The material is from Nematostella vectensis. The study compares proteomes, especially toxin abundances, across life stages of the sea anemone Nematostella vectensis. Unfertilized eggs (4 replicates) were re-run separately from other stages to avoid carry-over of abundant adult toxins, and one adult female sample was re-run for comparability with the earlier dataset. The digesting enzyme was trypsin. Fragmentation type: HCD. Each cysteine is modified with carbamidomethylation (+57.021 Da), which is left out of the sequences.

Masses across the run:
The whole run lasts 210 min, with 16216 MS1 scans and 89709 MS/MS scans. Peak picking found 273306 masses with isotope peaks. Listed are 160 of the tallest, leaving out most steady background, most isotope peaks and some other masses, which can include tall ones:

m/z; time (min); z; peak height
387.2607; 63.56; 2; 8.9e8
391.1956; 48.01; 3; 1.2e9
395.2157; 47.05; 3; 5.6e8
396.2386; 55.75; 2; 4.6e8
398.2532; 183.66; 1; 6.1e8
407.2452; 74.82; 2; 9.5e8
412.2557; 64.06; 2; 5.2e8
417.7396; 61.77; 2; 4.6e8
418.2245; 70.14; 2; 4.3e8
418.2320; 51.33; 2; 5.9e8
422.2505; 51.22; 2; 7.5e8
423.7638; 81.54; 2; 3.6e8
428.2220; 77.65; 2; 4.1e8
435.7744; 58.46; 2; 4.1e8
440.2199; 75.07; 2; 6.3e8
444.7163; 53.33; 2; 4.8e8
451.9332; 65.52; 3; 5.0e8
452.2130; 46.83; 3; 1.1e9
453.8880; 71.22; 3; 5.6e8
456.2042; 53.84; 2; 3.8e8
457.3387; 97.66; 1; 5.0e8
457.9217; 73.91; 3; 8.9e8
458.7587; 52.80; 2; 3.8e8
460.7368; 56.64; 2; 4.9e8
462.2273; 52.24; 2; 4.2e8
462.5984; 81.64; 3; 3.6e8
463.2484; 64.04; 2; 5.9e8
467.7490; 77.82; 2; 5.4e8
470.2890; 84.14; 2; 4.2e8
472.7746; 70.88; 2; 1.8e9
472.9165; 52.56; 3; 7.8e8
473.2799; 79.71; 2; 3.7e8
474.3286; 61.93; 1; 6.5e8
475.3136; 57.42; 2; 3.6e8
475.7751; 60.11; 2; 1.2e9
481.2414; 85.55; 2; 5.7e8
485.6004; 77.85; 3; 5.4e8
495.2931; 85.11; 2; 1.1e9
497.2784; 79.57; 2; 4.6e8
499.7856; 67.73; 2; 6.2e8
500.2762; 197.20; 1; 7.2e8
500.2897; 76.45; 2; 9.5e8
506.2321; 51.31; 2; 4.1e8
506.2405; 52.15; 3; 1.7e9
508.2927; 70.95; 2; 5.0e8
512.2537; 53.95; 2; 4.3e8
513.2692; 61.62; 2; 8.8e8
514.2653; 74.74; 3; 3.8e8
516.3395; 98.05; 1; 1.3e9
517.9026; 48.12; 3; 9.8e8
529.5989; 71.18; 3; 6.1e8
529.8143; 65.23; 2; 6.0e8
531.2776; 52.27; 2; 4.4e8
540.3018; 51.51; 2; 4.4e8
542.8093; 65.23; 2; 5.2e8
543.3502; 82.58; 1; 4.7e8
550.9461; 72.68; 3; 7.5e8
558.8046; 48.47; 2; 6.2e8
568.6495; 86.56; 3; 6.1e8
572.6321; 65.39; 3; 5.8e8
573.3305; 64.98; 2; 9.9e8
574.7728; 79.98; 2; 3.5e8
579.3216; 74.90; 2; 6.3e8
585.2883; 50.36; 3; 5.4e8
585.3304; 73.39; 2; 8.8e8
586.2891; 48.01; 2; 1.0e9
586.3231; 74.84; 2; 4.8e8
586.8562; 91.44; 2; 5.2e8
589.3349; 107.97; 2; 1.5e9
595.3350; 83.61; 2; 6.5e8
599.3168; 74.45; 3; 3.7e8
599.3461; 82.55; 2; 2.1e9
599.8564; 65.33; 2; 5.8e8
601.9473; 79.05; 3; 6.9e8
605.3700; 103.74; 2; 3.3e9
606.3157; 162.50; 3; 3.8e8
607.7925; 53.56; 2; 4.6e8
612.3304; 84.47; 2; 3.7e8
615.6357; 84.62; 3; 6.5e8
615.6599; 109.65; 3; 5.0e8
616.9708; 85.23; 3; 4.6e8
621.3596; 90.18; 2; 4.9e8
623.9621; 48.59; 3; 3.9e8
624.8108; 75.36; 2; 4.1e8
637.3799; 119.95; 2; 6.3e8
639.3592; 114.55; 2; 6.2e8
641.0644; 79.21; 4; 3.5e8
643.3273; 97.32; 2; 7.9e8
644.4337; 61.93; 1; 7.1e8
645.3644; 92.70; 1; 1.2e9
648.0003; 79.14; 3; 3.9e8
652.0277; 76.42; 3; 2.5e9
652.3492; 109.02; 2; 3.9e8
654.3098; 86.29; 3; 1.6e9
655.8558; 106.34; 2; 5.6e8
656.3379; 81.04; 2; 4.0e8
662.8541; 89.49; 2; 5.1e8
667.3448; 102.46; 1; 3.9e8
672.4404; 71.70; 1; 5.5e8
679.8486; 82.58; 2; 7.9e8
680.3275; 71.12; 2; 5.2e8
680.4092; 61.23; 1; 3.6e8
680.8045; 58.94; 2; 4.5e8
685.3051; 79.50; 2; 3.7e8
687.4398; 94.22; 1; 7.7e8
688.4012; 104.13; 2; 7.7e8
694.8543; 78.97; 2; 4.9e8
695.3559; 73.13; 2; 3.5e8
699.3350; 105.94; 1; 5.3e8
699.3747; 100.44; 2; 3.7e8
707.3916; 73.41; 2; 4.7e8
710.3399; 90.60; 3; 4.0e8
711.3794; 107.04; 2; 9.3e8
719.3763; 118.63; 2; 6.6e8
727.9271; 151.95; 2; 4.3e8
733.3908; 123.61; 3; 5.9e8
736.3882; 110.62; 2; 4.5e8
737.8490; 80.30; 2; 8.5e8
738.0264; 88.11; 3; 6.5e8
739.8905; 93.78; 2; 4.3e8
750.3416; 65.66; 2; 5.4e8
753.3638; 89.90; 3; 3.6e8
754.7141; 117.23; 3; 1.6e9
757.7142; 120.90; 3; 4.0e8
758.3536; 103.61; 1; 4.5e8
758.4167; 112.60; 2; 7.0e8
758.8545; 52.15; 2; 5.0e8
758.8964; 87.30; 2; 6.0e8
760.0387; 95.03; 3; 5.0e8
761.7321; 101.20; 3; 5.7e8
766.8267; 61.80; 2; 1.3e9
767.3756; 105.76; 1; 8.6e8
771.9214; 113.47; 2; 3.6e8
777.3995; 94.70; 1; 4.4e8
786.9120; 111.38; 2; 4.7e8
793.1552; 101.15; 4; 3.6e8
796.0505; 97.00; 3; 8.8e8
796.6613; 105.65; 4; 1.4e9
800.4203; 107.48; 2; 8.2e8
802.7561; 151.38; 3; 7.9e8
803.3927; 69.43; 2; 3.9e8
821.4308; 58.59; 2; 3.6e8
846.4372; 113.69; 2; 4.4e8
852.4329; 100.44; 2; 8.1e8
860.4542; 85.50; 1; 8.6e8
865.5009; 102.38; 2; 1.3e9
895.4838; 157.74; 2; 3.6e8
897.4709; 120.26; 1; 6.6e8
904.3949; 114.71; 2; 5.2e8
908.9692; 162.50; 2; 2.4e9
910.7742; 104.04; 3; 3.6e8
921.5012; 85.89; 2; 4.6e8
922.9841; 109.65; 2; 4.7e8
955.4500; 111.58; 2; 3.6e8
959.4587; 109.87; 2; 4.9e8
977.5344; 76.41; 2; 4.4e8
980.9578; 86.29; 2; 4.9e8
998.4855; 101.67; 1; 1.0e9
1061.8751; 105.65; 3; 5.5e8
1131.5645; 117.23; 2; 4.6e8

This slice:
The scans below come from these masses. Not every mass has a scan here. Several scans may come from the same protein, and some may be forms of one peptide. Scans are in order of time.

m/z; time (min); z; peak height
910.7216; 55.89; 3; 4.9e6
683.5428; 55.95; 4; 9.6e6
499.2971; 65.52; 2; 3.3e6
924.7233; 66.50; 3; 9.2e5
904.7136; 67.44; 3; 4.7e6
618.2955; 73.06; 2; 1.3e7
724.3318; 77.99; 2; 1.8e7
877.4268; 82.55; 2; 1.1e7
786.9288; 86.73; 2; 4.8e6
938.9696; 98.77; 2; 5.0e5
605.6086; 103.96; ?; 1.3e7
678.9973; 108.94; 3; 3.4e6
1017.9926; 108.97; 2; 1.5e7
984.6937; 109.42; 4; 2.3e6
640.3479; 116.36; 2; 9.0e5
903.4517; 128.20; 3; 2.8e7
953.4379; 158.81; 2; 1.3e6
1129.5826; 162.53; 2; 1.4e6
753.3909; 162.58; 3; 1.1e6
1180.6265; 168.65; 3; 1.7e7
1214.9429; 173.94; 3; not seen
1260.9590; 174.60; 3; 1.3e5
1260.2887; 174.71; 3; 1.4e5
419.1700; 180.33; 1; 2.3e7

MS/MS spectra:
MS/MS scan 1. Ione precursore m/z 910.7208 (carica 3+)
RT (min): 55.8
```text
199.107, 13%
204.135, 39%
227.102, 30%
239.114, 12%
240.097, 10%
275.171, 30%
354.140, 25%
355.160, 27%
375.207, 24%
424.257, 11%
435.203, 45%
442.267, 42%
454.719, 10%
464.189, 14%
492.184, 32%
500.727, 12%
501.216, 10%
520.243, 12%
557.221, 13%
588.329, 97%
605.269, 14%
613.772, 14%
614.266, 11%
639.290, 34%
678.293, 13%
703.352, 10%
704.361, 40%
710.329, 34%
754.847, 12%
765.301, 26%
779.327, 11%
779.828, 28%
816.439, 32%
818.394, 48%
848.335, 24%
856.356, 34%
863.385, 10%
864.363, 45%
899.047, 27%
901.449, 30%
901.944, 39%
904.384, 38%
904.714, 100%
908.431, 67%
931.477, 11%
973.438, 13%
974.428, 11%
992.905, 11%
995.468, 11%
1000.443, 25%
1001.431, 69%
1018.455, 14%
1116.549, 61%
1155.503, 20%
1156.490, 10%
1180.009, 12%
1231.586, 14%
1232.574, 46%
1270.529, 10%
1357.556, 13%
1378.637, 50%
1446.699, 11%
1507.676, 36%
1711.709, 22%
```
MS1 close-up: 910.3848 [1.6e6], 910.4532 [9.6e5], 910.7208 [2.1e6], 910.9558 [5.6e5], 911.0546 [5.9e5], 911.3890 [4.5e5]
Top hit: QQDHICVHPEQSDCSPTAGFCAGK isolated at M+1
Estimated confidence: very high
From: Chitin-binding type-2 domain-containing protein (NEMVEDRAFT_v1g198703, A7RL58)
Fragment assignments: 904.71 [precursor-NH3^3], 1001.43 [b8-NH3], 908.43 [y9], 864.36 [b7-NH3], 435.20 [y4], 204.14 [y2], 904.38 [precursor-H2O^3], 856.36 [y16^2], 710.33 [y7], 639.29 [y6], 492.18 [b4-NH3], 227.10 [internal PE], 275.17 [y3], 779.83 [b13-NH3^2 isotope], 355.16 [internal PEQ], 765.30 [b6-NH3], 354.14 [b3-H2O], 1000.44 [b8-H2O], 1711.71 [y16], 1155.50 [y11], 613.77 [b10-H2O^2], 605.27 [b5-NH3], 1018.46 [b8], 1357.56 [y13], 557.22 [internal PEQSD], 199.11 [internal PT], 678.29 [b11-NH3^2], 500.73 [b8-H2O^2], 239.11 [b2-H2O], 779.33 [b13-NH3^2], 614.27 [b10-NH3^2], 974.43 [y18^2], 995.47 [y10], 863.39 [b7-H2O], 454.72 [y9^2], 501.22 [b8-NH3^2], 1270.53 [y12], 240.10 [b2-NH3]

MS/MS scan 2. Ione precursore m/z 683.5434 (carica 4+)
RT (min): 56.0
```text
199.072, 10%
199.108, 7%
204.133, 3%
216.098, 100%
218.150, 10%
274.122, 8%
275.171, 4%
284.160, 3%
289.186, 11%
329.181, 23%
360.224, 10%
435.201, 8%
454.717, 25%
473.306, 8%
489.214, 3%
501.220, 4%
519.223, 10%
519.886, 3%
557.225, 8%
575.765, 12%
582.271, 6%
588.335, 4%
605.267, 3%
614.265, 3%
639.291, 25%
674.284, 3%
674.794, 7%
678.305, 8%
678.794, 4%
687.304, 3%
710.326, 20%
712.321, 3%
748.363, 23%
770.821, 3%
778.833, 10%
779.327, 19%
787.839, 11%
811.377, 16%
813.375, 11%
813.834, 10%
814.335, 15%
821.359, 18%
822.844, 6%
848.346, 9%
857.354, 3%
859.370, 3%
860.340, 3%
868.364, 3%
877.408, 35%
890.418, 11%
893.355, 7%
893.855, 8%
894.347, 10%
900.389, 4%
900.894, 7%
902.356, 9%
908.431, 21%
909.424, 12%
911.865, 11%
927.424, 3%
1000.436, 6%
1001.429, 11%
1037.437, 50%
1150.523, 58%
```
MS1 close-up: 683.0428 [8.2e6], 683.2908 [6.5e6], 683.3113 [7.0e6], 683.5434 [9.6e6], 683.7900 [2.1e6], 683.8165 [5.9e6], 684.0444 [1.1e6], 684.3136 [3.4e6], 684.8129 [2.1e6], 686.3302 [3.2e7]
Top hit: QQDHICVHPEQSDCSPTAGFCAGK isolated at M+2
Estimated confidence: high
From: Chitin-binding type-2 domain-containing protein (NEMVEDRAFT_v1g198703, A7RL58)
Fragment assignments: 454.72 [y9^2], 639.29 [y6], 908.43 [y9], 710.33 [y7], 779.33 [b13-NH3^2], 811.38 [y8], 787.84 [b13^2], 1001.43 [b8-NH3], 890.42 [y9-H2O], 778.83 [b13-H2O^2], 902.36 [b15-H2O^2], 435.20 [y4], 582.27 [y5], 1000.44 [b8-H2O], 501.22 [b8-NH3^2], 678.79 [precursor-NH3^4], 275.17 [y3], 605.27 [b5-NH3], 614.27 [b10-NH3^2], 204.13 [y2]

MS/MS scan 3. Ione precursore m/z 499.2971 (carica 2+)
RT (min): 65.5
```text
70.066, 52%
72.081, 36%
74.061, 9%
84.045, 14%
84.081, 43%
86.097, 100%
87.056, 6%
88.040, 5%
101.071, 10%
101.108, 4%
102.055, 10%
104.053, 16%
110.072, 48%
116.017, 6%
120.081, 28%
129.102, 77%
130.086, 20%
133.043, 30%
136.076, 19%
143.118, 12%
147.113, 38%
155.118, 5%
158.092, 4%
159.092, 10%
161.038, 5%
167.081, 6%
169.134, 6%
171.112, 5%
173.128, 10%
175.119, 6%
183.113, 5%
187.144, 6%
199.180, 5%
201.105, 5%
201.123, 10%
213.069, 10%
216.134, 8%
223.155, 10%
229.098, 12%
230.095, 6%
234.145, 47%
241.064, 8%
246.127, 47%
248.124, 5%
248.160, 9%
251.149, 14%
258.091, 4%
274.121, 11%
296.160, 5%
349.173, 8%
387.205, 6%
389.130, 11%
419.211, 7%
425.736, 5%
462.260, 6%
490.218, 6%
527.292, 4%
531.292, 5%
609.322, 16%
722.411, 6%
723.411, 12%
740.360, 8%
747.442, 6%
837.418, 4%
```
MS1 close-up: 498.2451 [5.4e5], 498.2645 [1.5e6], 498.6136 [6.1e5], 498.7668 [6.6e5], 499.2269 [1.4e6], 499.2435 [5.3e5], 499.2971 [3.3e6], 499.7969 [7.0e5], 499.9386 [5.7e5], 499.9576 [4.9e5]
Top hit: HLLCLLTK
Estimated confidence: moderate
From: E3 ubiquitin-protein ligase UBR4 (NEMVEDRAFT_v1g183554, A7RYW5), if the peptide is right
Fragment assignments: 86.10 [imm(L/I)], 129.10 [y1-H2O], 110.07 [imm(H)], 84.08 [imm(K-NH3)], 147.11 [y1], 133.04 [imm(C(cam))], 130.09 [y1-NH3], 251.15 [b2], 223.16 [a2], 74.06 [imm(T)], 248.16 [y2], 387.21 [internal LLC], 747.44 [y6], 101.11 [imm(K)]

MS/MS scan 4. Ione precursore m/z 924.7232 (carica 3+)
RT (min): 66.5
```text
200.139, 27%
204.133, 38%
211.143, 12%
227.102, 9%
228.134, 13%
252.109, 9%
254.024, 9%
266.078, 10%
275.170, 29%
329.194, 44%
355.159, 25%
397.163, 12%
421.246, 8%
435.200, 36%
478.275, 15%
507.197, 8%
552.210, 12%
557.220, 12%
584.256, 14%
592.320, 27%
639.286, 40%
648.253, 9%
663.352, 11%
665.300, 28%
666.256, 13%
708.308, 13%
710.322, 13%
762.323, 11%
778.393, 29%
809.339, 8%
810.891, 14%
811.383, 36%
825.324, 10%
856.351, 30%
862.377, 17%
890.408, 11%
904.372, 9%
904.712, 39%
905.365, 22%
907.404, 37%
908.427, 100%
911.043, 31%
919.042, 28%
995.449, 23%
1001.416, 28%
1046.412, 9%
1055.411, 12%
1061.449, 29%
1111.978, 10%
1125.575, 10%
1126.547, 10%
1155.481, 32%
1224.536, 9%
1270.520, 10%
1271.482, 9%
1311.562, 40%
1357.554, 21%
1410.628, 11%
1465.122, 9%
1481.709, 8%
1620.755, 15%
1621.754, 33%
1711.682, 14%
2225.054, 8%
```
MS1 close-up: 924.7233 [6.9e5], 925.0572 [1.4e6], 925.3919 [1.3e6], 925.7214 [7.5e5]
Top hit: [+43.0058]-QQDHICVHPEQSDCSPTAGFCAGK
Estimated confidence: moderate
From: Chitin-binding type-2 domain-containing protein (NEMVEDRAFT_v1g198703, A7RL58), if the peptide is right
Fragment assignments: 908.43 [y9], 639.29 [y6], 204.13 [y2], 435.20 [y4], 811.38 [y8], 1155.48 [y11], 856.35 [y16^2], 275.17 [y3], 1061.45 [b8], 665.30 [b5], 919.04 [precursor-NH3^3], 355.16 [internal PEQ], 995.45 [y10], 1357.55 [y13], 1711.68 [y16], 708.31 [b11^2], 710.32 [y7], 552.21 [b4], 397.16 [internal CVH], 557.22 [internal PEQSD], 890.41 [y9-H2O], 1270.52 [y12], 825.32 [b6], 227.10 [internal PE], 809.34 [b13^2]

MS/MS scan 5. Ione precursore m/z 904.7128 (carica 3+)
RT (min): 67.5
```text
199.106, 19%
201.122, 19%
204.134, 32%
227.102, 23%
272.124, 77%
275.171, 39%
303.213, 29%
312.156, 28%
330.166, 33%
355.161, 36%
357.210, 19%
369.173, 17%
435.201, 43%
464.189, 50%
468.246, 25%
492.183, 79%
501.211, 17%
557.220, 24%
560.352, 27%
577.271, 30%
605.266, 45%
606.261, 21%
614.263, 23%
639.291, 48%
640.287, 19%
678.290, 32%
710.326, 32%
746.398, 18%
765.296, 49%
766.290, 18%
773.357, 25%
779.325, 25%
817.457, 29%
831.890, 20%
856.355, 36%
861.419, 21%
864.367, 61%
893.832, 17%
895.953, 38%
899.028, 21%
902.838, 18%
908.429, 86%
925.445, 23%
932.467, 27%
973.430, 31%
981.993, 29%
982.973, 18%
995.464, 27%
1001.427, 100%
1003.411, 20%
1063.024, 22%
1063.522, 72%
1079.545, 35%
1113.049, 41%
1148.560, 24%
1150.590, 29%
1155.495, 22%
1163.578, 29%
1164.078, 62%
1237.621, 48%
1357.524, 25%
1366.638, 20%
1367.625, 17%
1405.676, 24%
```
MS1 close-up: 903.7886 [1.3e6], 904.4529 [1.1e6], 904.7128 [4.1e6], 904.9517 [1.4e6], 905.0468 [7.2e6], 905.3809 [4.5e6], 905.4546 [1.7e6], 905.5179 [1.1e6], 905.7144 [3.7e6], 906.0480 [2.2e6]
Top hit: [-17.0265]-QQDHICVHPEQSDCSPTAGFCAGK
Estimated confidence: very high
From: Chitin-binding type-2 domain-containing protein (NEMVEDRAFT_v1g198703, A7RL58)
Fragment assignments: 1001.43 [b8], 908.43 [y9], 492.18 [b4], 864.37 [b7], 464.19 [a4], 765.30 [b6], 639.29 [y6], 605.27 [b5], 435.20 [y4], 275.17 [y3], 355.16 [internal PEQ], 856.36 [y16^2], 678.29 [b11^2], 710.33 [y7], 204.13 [y2], 973.43 [a8], 577.27 [a5], 995.46 [y10], 779.33 [b13^2], 557.22 [internal PEQSD], 614.26 [b10^2], 227.10 [internal PE], 1155.50 [y11], 899.03 [precursor-NH3^3], 199.11 [internal PT], 501.21 [b8^2]

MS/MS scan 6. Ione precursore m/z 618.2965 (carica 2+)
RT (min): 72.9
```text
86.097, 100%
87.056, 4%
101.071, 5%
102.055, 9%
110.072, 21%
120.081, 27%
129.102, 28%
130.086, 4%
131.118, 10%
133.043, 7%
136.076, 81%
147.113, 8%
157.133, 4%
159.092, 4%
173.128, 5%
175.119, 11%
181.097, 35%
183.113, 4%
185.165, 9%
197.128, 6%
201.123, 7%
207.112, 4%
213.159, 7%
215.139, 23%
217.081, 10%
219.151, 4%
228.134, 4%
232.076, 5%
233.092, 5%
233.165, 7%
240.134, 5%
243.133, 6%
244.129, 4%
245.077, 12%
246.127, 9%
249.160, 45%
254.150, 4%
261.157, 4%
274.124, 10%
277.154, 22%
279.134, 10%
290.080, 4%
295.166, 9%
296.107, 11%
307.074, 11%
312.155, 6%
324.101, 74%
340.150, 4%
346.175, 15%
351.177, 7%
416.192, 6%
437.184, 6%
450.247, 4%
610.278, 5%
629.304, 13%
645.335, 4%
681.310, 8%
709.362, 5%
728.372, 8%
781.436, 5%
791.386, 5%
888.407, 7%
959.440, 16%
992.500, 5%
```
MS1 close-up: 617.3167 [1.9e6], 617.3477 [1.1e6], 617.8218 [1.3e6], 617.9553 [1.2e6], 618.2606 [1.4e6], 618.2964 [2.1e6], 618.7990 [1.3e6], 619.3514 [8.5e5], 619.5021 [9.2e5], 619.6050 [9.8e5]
Top hit: YLACVGGVHPY
Estimated confidence: high
From: Chitin-binding type-2 domain-containing protein (NEMVEDRAFT_v1g198703, A7RL58)
Fragment assignments: 86.10 [imm(L/I)], 136.08 [imm(Y)], 249.16 [a2], 277.15 [b2], 110.07 [imm(H)], 959.44 [y9], 629.30 [y6], 279.13 [y2], 728.37 [y7], 133.04 [imm(C(cam))], 351.18 [internal GGVH], 888.41 [y8], 416.19 [y3]

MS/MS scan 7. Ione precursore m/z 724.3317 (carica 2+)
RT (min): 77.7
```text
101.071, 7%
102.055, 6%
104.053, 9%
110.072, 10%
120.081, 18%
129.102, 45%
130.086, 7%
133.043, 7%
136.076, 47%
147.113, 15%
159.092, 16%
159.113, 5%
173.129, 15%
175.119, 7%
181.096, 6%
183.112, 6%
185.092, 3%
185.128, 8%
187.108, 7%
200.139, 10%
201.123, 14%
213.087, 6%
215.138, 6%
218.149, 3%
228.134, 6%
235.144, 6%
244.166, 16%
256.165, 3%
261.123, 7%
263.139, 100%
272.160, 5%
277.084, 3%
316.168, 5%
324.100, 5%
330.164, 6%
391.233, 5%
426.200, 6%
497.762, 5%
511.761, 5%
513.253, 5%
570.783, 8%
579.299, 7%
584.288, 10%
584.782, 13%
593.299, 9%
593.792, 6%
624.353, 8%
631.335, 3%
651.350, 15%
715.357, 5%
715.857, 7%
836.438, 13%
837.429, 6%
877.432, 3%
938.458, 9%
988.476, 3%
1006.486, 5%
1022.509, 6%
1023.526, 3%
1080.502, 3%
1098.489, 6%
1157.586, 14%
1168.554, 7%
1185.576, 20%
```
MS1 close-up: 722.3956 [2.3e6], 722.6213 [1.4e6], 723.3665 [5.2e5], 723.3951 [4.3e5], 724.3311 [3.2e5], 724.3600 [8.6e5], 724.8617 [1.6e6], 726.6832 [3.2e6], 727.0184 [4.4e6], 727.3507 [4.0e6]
Top hit: VSYCTADPYFPK
Estimated confidence: very high
From: PID domain-containing protein (NEMVEDRAFT_v1g205864, A7S2P5)
Fragment assignments: 136.08 [imm(Y)], 129.10 [y1-H2O], 120.08 [imm(F)], 244.17 [y2], 147.11 [y1], 651.35 [y5], 938.46 [y8], 187.11 [b2], 130.09 [y1-NH3], 133.04 [imm(C(cam))], 1098.49 [y9], 391.23 [y3], 159.11 [a2]

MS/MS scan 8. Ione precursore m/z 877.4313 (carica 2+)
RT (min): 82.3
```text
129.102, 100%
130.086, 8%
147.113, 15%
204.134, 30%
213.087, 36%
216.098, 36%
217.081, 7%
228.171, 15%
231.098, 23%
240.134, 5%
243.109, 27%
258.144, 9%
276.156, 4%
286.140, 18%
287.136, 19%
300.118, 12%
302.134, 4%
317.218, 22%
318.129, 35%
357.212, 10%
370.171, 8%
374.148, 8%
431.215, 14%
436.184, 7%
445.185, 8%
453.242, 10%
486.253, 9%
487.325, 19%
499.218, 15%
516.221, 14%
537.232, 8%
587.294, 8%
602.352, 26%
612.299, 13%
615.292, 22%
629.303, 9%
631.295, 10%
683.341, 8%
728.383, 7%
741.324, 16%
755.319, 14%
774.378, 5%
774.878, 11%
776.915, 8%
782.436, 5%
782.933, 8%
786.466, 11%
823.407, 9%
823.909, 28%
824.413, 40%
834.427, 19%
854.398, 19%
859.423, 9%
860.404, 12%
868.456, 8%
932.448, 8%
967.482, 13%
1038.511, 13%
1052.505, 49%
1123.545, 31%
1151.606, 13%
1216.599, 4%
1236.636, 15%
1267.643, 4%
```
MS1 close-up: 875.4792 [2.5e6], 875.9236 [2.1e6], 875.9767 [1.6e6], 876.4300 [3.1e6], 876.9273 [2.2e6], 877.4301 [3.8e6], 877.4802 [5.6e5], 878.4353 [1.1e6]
Top hit: SQATEIAPTIGFTCEK isolated at M+1
Estimated confidence: very high
From: ADP-ribosylation factor-like protein 6 (NEMVEDRAFT_v1g216064, A7SR08)
Fragment assignments: 129.10 [y1-H2O], 1052.51 [y9], 824.41 [y15-H2O^2], 216.10 [b2], 1123.55 [y10], 854.40 [y7], 287.14 [b3], 741.32 [y6], 147.11 [y1], 1236.64 [y11], 499.22 [b5-H2O], 612.30 [b6-H2O], 258.14 [y2-H2O], 370.17 [b4-H2O], 537.23 [y4], 683.34 [y12^2], 130.09 [y1-NH3], 436.18 [y3], 276.16 [y2], 302.13 [internal ATE]

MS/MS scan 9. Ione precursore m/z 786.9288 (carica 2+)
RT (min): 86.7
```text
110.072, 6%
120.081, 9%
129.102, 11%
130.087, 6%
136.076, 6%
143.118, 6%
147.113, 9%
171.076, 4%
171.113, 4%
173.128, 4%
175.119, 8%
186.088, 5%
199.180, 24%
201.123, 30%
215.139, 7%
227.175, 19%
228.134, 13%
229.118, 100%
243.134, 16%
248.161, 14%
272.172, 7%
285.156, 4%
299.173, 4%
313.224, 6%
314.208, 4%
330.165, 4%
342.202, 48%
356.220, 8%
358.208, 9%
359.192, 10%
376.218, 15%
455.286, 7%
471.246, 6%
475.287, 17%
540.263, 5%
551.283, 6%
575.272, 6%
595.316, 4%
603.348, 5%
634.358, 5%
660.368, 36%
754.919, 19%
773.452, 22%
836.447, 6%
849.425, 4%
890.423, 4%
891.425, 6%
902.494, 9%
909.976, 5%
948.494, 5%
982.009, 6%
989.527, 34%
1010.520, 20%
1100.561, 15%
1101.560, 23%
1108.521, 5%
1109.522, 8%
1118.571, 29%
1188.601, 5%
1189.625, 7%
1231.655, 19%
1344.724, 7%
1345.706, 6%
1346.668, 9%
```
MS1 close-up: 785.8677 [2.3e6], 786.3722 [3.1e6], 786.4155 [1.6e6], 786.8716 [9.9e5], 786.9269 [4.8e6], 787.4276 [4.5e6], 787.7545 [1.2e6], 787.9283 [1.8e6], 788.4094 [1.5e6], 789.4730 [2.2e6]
Top hit: VEILESELGQVQTK
Estimated confidence: very high
From: G-protein coupled receptors family 1 profile domain-containing protein (NEMVEDRAFT_v1g221088, A7T1W3)
Fragment assignments: 229.12 [b2], 342.20 [b3], 660.37 [y6], 989.53 [y9], 201.12 [a2], 1118.57 [y10], 199.18 [internal IL-CO], 773.45 [y7], 1231.66 [y11], 227.18 [internal IL], 475.29 [y4], 243.13 [internal EI], 376.22 [y3], 1100.56 [y10-H2O], 248.16 [y2], 228.13 [internal QV], 129.10 [y1-H2O], 359.19 [y3-NH3], 902.49 [y8], 358.21 [y3-H2O], 147.11 [y1], 356.22 [internal EIL], 215.14 [internal EI-CO], 455.29 [b4], 143.12 [internal LG-CO], 130.09 [y1-NH3], 603.35 [y5], 186.09 [internal GQ], 314.21 [a3], 330.17 [internal LES], 299.17 [internal LGQ], 285.16 [internal GQV], 171.11 [internal LG]

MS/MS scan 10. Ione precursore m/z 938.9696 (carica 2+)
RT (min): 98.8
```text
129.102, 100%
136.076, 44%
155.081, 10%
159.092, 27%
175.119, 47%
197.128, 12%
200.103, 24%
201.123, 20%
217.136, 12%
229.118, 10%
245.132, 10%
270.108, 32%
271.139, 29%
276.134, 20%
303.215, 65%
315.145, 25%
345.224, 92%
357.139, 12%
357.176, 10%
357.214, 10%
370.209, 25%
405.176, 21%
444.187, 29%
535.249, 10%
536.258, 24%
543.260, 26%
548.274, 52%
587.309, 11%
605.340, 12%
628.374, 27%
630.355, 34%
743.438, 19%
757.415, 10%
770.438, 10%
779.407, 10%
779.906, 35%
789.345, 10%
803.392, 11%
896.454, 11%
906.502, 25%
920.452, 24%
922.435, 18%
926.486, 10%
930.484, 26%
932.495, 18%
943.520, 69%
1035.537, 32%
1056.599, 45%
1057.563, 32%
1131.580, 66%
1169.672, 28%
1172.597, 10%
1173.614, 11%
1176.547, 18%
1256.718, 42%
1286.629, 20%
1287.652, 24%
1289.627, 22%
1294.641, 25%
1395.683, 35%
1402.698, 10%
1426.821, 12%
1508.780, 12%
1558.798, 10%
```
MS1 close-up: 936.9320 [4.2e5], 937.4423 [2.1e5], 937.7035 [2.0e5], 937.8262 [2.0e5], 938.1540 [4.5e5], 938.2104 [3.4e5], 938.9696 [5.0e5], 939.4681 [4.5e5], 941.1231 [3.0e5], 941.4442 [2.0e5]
Top hit: IMETILQEATSSAEPTR
Estimated confidence: high
From: E3 ubiquitin-protein ligase UBR4 (NEMVEDRAFT_v1g183554, A7RYW5)
Fragment assignments: 175.12 [y1], 1289.63 [y12], 1286.63 [b12-H2O], 1176.55 [y11], 217.14 [a2], 245.13 [b2]

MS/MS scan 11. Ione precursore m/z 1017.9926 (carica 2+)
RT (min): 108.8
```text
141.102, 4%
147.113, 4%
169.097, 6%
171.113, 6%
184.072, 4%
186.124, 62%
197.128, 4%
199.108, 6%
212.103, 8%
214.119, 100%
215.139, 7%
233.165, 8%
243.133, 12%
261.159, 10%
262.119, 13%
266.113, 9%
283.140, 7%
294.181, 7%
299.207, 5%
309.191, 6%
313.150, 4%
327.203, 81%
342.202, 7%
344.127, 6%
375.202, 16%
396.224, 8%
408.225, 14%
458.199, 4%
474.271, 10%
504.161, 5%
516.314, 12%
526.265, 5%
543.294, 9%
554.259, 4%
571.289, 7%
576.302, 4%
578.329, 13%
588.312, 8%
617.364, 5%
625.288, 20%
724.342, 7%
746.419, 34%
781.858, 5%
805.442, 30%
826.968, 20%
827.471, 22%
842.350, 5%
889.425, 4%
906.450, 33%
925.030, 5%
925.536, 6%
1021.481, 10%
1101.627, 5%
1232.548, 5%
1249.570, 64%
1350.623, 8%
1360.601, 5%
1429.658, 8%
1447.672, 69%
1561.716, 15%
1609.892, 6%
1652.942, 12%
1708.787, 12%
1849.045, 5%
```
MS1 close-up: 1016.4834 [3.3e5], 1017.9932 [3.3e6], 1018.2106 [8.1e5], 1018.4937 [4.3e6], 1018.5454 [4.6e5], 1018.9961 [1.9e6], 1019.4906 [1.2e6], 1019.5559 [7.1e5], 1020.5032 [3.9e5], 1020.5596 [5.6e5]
Top hit: NVIFNPTPMDCPAGLNFK
Estimated confidence: very high
From: Chitin-binding type-2 domain-containing protein (NEMVEDRAFT_v1g198703, A7RL58)
Fragment assignments: 214.12 [b2], 327.20 [b3], 1447.67 [y13], 1249.57 [y11], 186.12 [a2], 746.42 [y7], 906.45 [y8], 625.29 [y11^2], 375.20 [internal IFN], 1561.72 [y14], 408.23 [y3], 578.33 [y5], 262.12 [internal FN], 1708.79 [y15], 261.16 [internal IF], 474.27 [b4], 1021.48 [y9], 1429.66 [y13-H2O], 212.10 [internal NP], 233.17 [internal IF-CO], 1350.62 [y12], 588.31 [b5], 294.18 [y2], 724.34 [y13^2], 571.29 [b5-NH3], 169.10 [internal PA], 309.19 [b3-H2O], 171.11 [internal GL], 199.11 [internal PT], 344.13 [internal PMD], 504.16 [internal PMDC], 299.21 [a3], 1232.55 [y11-NH3], 889.43 [y8-NH3], 147.11 [y1], 313.15 [internal NPT], 141.10 [internal PA-CO]

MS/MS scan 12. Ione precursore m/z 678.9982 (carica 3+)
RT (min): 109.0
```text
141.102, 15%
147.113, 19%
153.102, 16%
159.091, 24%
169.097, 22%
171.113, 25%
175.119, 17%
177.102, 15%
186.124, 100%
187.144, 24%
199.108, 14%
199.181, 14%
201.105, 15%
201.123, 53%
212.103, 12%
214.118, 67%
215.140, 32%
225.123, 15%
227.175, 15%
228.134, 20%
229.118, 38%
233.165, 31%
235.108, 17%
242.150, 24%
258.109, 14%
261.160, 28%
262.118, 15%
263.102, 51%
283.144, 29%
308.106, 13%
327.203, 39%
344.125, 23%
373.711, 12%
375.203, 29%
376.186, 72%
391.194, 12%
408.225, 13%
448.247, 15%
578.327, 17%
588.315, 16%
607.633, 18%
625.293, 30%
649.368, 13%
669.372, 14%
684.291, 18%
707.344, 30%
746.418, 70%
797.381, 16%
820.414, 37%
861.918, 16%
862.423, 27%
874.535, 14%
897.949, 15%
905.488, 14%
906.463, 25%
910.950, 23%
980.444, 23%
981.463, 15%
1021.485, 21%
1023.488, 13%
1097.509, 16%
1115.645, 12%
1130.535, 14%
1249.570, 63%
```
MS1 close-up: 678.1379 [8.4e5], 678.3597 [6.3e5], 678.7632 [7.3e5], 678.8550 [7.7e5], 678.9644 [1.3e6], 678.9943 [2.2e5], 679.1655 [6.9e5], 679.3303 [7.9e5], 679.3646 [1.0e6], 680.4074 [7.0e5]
The same neutral mass as scan 11, at another charge and at about the same time. Shared peaks include scan 11's y1, y3, y5, y7, y8, y9, y11 and y11^2.
Top hit: NVIFNPTPMDCPAGLNFK
Estimated confidence: very high
From: Chitin-binding type-2 domain-containing protein (NEMVEDRAFT_v1g198703, A7RL58)
Fragment assignments: 186.12 [a2], 746.42 [y7], 214.12 [b2], 1249.57 [y11], 327.20 [b3], 625.29 [y11^2], 375.20 [internal IFN], 261.16 [y4^2], 906.46 [y8], 242.15 [internal AGL], 344.13 [internal PMD], 1021.49 [y9], 147.11 [y1], 578.33 [y5], 588.32 [b5], 649.37 [y6], 408.23 [y3], 373.71 [y7^2], 391.19 [y3-NH3]

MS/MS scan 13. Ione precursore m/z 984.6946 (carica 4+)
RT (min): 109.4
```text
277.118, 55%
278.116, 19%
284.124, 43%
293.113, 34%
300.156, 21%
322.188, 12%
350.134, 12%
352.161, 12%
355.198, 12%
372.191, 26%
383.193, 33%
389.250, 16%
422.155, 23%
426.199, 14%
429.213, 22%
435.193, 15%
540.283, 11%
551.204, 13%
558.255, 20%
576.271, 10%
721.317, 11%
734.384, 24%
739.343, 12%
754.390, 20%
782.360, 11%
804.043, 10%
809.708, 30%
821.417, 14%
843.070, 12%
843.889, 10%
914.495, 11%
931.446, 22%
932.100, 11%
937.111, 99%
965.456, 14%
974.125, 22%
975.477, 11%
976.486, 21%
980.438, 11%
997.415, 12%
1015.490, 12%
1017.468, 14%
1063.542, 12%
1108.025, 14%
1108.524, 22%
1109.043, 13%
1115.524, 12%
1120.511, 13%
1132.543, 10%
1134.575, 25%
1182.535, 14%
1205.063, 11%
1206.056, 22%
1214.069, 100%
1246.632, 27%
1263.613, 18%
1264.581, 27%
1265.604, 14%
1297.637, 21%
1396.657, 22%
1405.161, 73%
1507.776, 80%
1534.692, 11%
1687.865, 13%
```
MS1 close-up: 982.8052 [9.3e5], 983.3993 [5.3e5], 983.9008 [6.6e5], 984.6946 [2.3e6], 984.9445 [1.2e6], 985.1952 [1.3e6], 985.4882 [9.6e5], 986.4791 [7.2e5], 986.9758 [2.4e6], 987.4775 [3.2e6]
Top hit: no peptide assigned

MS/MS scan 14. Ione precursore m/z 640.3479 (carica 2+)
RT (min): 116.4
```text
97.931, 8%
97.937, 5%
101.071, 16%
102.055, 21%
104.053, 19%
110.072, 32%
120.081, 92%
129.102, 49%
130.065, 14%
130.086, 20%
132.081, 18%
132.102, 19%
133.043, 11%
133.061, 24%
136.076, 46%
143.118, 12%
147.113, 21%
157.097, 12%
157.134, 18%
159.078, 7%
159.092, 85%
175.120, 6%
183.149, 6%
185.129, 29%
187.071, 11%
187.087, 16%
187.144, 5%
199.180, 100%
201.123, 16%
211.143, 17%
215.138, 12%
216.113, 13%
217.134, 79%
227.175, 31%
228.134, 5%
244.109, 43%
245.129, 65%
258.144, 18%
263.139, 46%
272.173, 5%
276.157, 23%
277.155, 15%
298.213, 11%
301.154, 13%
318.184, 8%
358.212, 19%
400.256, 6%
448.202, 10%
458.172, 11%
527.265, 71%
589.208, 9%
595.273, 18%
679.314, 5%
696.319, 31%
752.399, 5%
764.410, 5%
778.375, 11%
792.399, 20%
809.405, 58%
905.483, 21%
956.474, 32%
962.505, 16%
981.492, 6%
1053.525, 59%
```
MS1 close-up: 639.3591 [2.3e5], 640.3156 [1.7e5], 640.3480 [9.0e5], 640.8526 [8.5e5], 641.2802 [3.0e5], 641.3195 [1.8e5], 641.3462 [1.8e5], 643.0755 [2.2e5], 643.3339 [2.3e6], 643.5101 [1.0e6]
Top hit: IIPFLTFGDEK
Estimated confidence: very high
From: E3 ubiquitin-protein ligase UBR4 (NEMVEDRAFT_v1g183554, A7RYW5)
Fragment assignments: 199.18 [a2], 120.08 [imm(F)], 527.27 [y9^2], 1053.53 [y9], 809.41 [y7], 129.10 [y1-H2O], 956.47 [y8], 696.32 [y6], 227.18 [b2], 276.16 [y2], 147.11 [y1], 102.06 [imm(E)], 130.09 [y1-NH3], 358.21 [internal IPF], 595.27 [y5], 258.14 [y2-H2O], 448.20 [y4]

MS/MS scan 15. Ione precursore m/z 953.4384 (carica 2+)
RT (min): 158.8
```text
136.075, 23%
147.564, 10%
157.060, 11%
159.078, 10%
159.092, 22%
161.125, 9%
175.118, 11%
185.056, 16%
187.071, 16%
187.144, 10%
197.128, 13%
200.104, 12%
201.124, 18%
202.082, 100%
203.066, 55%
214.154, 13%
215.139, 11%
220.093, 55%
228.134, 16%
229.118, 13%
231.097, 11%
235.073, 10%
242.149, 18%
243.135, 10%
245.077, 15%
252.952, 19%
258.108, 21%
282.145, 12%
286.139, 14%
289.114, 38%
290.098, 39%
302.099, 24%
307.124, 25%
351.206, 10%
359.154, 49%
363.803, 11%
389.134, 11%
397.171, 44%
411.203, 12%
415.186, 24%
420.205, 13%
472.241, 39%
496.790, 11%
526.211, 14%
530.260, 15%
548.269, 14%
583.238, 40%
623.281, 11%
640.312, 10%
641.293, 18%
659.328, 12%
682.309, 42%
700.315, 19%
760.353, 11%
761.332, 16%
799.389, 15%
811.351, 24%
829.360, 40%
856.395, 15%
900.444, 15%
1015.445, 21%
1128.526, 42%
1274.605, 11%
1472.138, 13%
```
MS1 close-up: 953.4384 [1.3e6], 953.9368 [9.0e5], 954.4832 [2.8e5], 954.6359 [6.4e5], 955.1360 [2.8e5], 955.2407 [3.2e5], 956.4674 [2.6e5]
Top hit: EGLDEGVEWLTEQLSNS
Estimated confidence: very high
From: ADP-ribosylation factor-like protein 6 (NEMVEDRAFT_v1g216064, A7SR08)
Fragment assignments: 202.08 [y2-H2O], 203.07 [y2-NH3], 220.09 [y2], 359.15 [internal TEQ], 397.17 [b4-H2O], 1128.53 [b10], 682.31 [b7-H2O], 583.24 [b6-H2O], 829.36 [b8], 472.24 [internal LTEQ], 290.10 [y3-NH3], 289.11 [y3-H2O], 307.12 [y3], 811.35 [b8-H2O], 302.10 [internal DEG], 415.19 [b4], 159.09 [imm(W)], 258.11 [internal EQ], 1015.45 [b9], 700.32 [b7], 242.15 [internal QL], 201.12 [internal LS], 187.07 [b2], 761.33 [y7-NH3], 530.26 [y5-H2O], 245.08 [internal DE], 526.21 [b5-H2O], 548.27 [y5], 286.14 [internal GLD], 197.13 [internal LT-H2O], 229.12 [internal LD], 420.21 [y4], 214.15 [internal QL-CO], 282.15 [b3-H2O], 760.35 [y7-H2O], 231.10 [internal TE], 215.14 [internal LT], 159.08 [a2], 187.14 [internal LT-CO]

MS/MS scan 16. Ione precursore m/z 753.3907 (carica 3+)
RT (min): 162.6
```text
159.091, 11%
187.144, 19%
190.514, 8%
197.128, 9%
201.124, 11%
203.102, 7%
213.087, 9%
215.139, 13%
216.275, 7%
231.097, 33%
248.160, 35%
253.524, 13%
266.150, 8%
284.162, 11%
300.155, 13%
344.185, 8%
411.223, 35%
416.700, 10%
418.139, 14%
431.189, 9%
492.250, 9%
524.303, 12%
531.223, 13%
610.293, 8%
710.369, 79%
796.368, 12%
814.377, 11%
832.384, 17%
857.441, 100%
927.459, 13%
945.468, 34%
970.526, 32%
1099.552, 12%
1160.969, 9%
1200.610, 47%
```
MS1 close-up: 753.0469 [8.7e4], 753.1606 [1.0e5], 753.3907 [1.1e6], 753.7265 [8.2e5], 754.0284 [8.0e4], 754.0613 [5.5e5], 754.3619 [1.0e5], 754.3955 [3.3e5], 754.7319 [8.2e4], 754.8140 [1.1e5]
Top hit: LSTICEQLITELFGELYTK
Estimated confidence: very high
From: G-protein coupled receptors family 1 profile domain-containing protein (NEMVEDRAFT_v1g221088, A7T1W3)
Fragment assignments: 857.44 [y7], 710.37 [y6], 1200.61 [y10], 411.22 [y3], 248.16 [y2], 945.47 [b8], 231.10 [internal TE], 970.53 [y8], 187.14 [internal TI-CO], 832.38 [b7], 418.14 [internal CEQ], 927.46 [b8-H2O], 215.14 [internal TI], 300.16 [internal GEL], 531.22 [internal ICEQ], 524.30 [y4], 1099.55 [y9], 814.38 [b7-H2O], 201.12 [b2], 284.16 [b3-H2O], 213.09 [internal TE-H2O], 197.13 [internal TI-H2O], 203.10 [internal TE-CO]

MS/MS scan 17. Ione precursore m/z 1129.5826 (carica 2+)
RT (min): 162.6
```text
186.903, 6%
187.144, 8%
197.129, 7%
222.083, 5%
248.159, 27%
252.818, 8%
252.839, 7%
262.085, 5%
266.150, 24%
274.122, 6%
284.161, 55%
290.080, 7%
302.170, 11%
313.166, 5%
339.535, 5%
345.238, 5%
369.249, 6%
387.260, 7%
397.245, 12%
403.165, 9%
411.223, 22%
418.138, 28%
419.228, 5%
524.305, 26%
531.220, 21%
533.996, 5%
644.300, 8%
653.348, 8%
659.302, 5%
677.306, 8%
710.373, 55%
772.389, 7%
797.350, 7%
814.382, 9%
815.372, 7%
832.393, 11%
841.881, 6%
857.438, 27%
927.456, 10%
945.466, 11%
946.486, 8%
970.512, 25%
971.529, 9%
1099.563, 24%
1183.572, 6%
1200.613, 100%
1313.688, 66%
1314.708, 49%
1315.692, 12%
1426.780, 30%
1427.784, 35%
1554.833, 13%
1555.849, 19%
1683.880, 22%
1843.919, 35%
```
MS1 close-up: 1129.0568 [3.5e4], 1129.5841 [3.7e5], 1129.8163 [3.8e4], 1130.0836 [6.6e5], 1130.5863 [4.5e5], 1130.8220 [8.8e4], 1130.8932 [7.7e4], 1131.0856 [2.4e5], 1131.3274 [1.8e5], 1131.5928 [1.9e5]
The same neutral mass as scan 16, at another charge and at about the same time. Shared peaks include that scan's y2, y3, y4, y6, y7, y8, y9 and y10.
Top hit: LSTICEQLITELFGELYTK
Estimated confidence: very high
From: G-protein coupled receptors family 1 profile domain-containing protein (NEMVEDRAFT_v1g221088, A7T1W3)
Fragment assignments: 1200.61 [y10], 1313.69 [y11], 284.16 [b3-H2O], 710.37 [y6], 1843.92 [y15], 1427.78 [y12 isotope], 1426.78 [y12], 418.14 [internal CEQ], 857.44 [y7], 248.16 [y2], 524.31 [y4], 970.51 [y8], 1099.56 [y9], 411.22 [y3], 1683.88 [y14], 531.22 [internal ICEQ], 1555.85 [y13 isotope], 1554.83 [y13], 397.25 [b4-H2O], 945.47 [b8], 302.17 [b3], 832.39 [b7], 927.46 [b8-H2O], 403.17 [internal ICE], 814.38 [b7-H2O], 653.35 [y5], 290.08 [internal CE], 1183.57 [y10-NH3], 274.12 [internal IC], 262.09 [internal CE-CO]

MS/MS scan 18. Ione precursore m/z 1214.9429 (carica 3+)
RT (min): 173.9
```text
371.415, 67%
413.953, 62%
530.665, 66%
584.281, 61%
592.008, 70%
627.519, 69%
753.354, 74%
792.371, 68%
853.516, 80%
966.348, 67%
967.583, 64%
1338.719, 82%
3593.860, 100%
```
Top hit: NLSCDGGFDPDQANNLPVVLSYDALITLIEHLK isolated at M+1
Estimated confidence: low
From: E3 ubiquitin-protein ligase UBR4 (NEMVEDRAFT_v1g183554, A7RYW5), if the peptide is right
Fragment assignments: 1338.72 [y24^2], 853.52 [y7], 966.35 [b9]

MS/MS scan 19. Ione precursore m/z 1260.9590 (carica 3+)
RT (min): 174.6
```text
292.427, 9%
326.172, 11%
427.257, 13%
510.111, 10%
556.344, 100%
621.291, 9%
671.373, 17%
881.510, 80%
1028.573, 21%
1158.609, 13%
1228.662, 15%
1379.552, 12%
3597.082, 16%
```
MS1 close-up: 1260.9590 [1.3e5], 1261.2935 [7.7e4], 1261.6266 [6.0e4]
Top hit: ALELLNYLGALDDN[+0.9840]GDLTELGSMMAEFPLDPQLAK isolated at M+2
Estimated confidence: very low
Next best: ALELLNYLGALDDNGDLTELGSMMAEFPLDPQLAK isolated at M+3 - very low; ALELLN[+0.9840]YLGALDDNGDLTELGSMMAEFPLDPQLAK isolated at M+2 - very low
From: RNA helicase (NEMVEDRAFT_v1g132292, A7SUG0), if the peptide is right
Fragment assignments for the leading candidate: 556.34 [y5], 881.51 [y8], 1028.57 [y9], 671.37 [y6], 1228.66 [y11], 427.26 [b4], 326.17 [internal PLD]

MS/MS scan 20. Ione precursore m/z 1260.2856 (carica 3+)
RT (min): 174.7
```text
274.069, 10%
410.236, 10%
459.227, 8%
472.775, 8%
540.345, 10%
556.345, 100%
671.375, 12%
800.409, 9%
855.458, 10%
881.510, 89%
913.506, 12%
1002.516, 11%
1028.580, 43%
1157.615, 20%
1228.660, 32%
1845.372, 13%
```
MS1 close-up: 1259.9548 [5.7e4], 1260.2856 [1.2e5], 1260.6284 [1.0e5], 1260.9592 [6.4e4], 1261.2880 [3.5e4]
Top hit: ALELLNYLGALDDN[+0.9840]GDLTELGSMMAEFPLDPQLAK
Estimated confidence: low
Next best: ALELLN[+0.9840]YLGALDDNGDLTELGSMMAEFPLDPQLAK - very low
From: RNA helicase (NEMVEDRAFT_v1g132292, A7SUG0), if the peptide is right
Fragment assignments for the leading candidate: 556.35 [y5], 881.51 [y8], 1028.58 [y9], 1228.66 [y11], 1157.62 [y10], 671.38 [y6], 913.51 [b8-NH3], 540.35 [b5]

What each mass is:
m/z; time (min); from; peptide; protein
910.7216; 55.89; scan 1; QQDHICVHPEQSDCSPTAGFCAGK isolated at M+1; Chitin-binding type-2 domain-containing protein (A7RL58)
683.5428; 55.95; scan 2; QQDHICVHPEQSDCSPTAGFCAGK isolated at M+2; Chitin-binding type-2 domain-containing protein (A7RL58)
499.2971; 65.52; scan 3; HLLCLLTK (uncertain); E3 ubiquitin-protein ligase UBR4 (A7RYW5), if the peptide is right
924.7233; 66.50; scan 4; [+43.0058]-QQDHICVHPEQSDCSPTAGFCAGK (uncertain); Chitin-binding type-2 domain-containing protein (A7RL58), if the peptide is right
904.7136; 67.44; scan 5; [-17.0265]-QQDHICVHPEQSDCSPTAGFCAGK; Chitin-binding type-2 domain-containing protein (A7RL58)
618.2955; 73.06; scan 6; YLACVGGVHPY; Chitin-binding type-2 domain-containing protein (A7RL58)
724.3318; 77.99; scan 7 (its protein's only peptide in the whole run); VSYCTADPYFPK; PID domain-containing protein (A7S2P5) (rests on one peptide)
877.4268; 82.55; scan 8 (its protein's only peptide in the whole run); SQATEIAPTIGFTCEK isolated at M+1; ADP-ribosylation factor-like protein 6 (A7SR08) (rests on one peptide)
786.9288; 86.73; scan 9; VEILESELGQVQTK; G-protein coupled receptors family 1 profile domain-containing protein (A7T1W3)
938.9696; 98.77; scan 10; IMETILQEATSSAEPTR; E3 ubiquitin-protein ligase UBR4 (A7RYW5)
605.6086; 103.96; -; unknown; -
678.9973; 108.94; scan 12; NVIFNPTPMDCPAGLNFK; Chitin-binding type-2 domain-containing protein (A7RL58)
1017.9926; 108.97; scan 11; NVIFNPTPMDCPAGLNFK; Chitin-binding type-2 domain-containing protein (A7RL58)
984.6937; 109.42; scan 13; unknown; -
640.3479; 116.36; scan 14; IIPFLTFGDEK; E3 ubiquitin-protein ligase UBR4 (A7RYW5)
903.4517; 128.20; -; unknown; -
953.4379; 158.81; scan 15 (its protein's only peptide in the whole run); EGLDEGVEWLTEQLSNS; ADP-ribosylation factor-like protein 6 (A7SR08) (rests on one peptide)
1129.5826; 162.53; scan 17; LSTICEQLITELFGELYTK; G-protein coupled receptors family 1 profile domain-containing protein (A7T1W3)
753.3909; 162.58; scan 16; LSTICEQLITELFGELYTK; G-protein coupled receptors family 1 profile domain-containing protein (A7T1W3)
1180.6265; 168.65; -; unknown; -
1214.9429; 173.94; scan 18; NLSCDGGFDPDQANNLPVVLSYDALITLIEHLK isolated at M+1 (uncertain); E3 ubiquitin-protein ligase UBR4 (A7RYW5), if the peptide is right
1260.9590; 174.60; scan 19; ALELLNYLGALDDN[+0.9840]GDLTELGSMMAEFPLDPQLAK isolated at M+2 (only a guess); RNA helicase (A7SUG0), if the peptide is right
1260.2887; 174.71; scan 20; ALELLNYLGALDDN[+0.9840]GDLTELGSMMAEFPLDPQLAK (only a guess); RNA helicase (A7SUG0), if the peptide is right
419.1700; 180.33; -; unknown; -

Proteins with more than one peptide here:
- Scans 1, 2, 5, 6, 11 and 12: 3 peptides of Chitin-binding type-2 domain-containing protein (NEMVEDRAFT_v1g198703, A7RL58). These scans cover residues 62-85 and 106-134 of its 154 residues. Scan 4 may belong here too.
- Scans 8 and 15: 2 peptides of ADP-ribosylation factor-like protein 6 (NEMVEDRAFT_v1g216064, A7SR08). These scans cover residues 42-57 and 168-184 of its 184 residues.
- Scans 9, 16 and 17: 2 peptides of G-protein coupled receptors family 1 profile domain-containing protein (NEMVEDRAFT_v1g221088, A7T1W3). These scans cover residues 642-674 of its 719 residues.
- Scans 10 and 14: 2 peptides of E3 ubiquitin-protein ligase UBR4 (NEMVEDRAFT_v1g183554, A7RYW5). These scans cover residues 1579-1595 and 1630-1640 of its 2201 residues. Scans 3 and 18 may belong here too.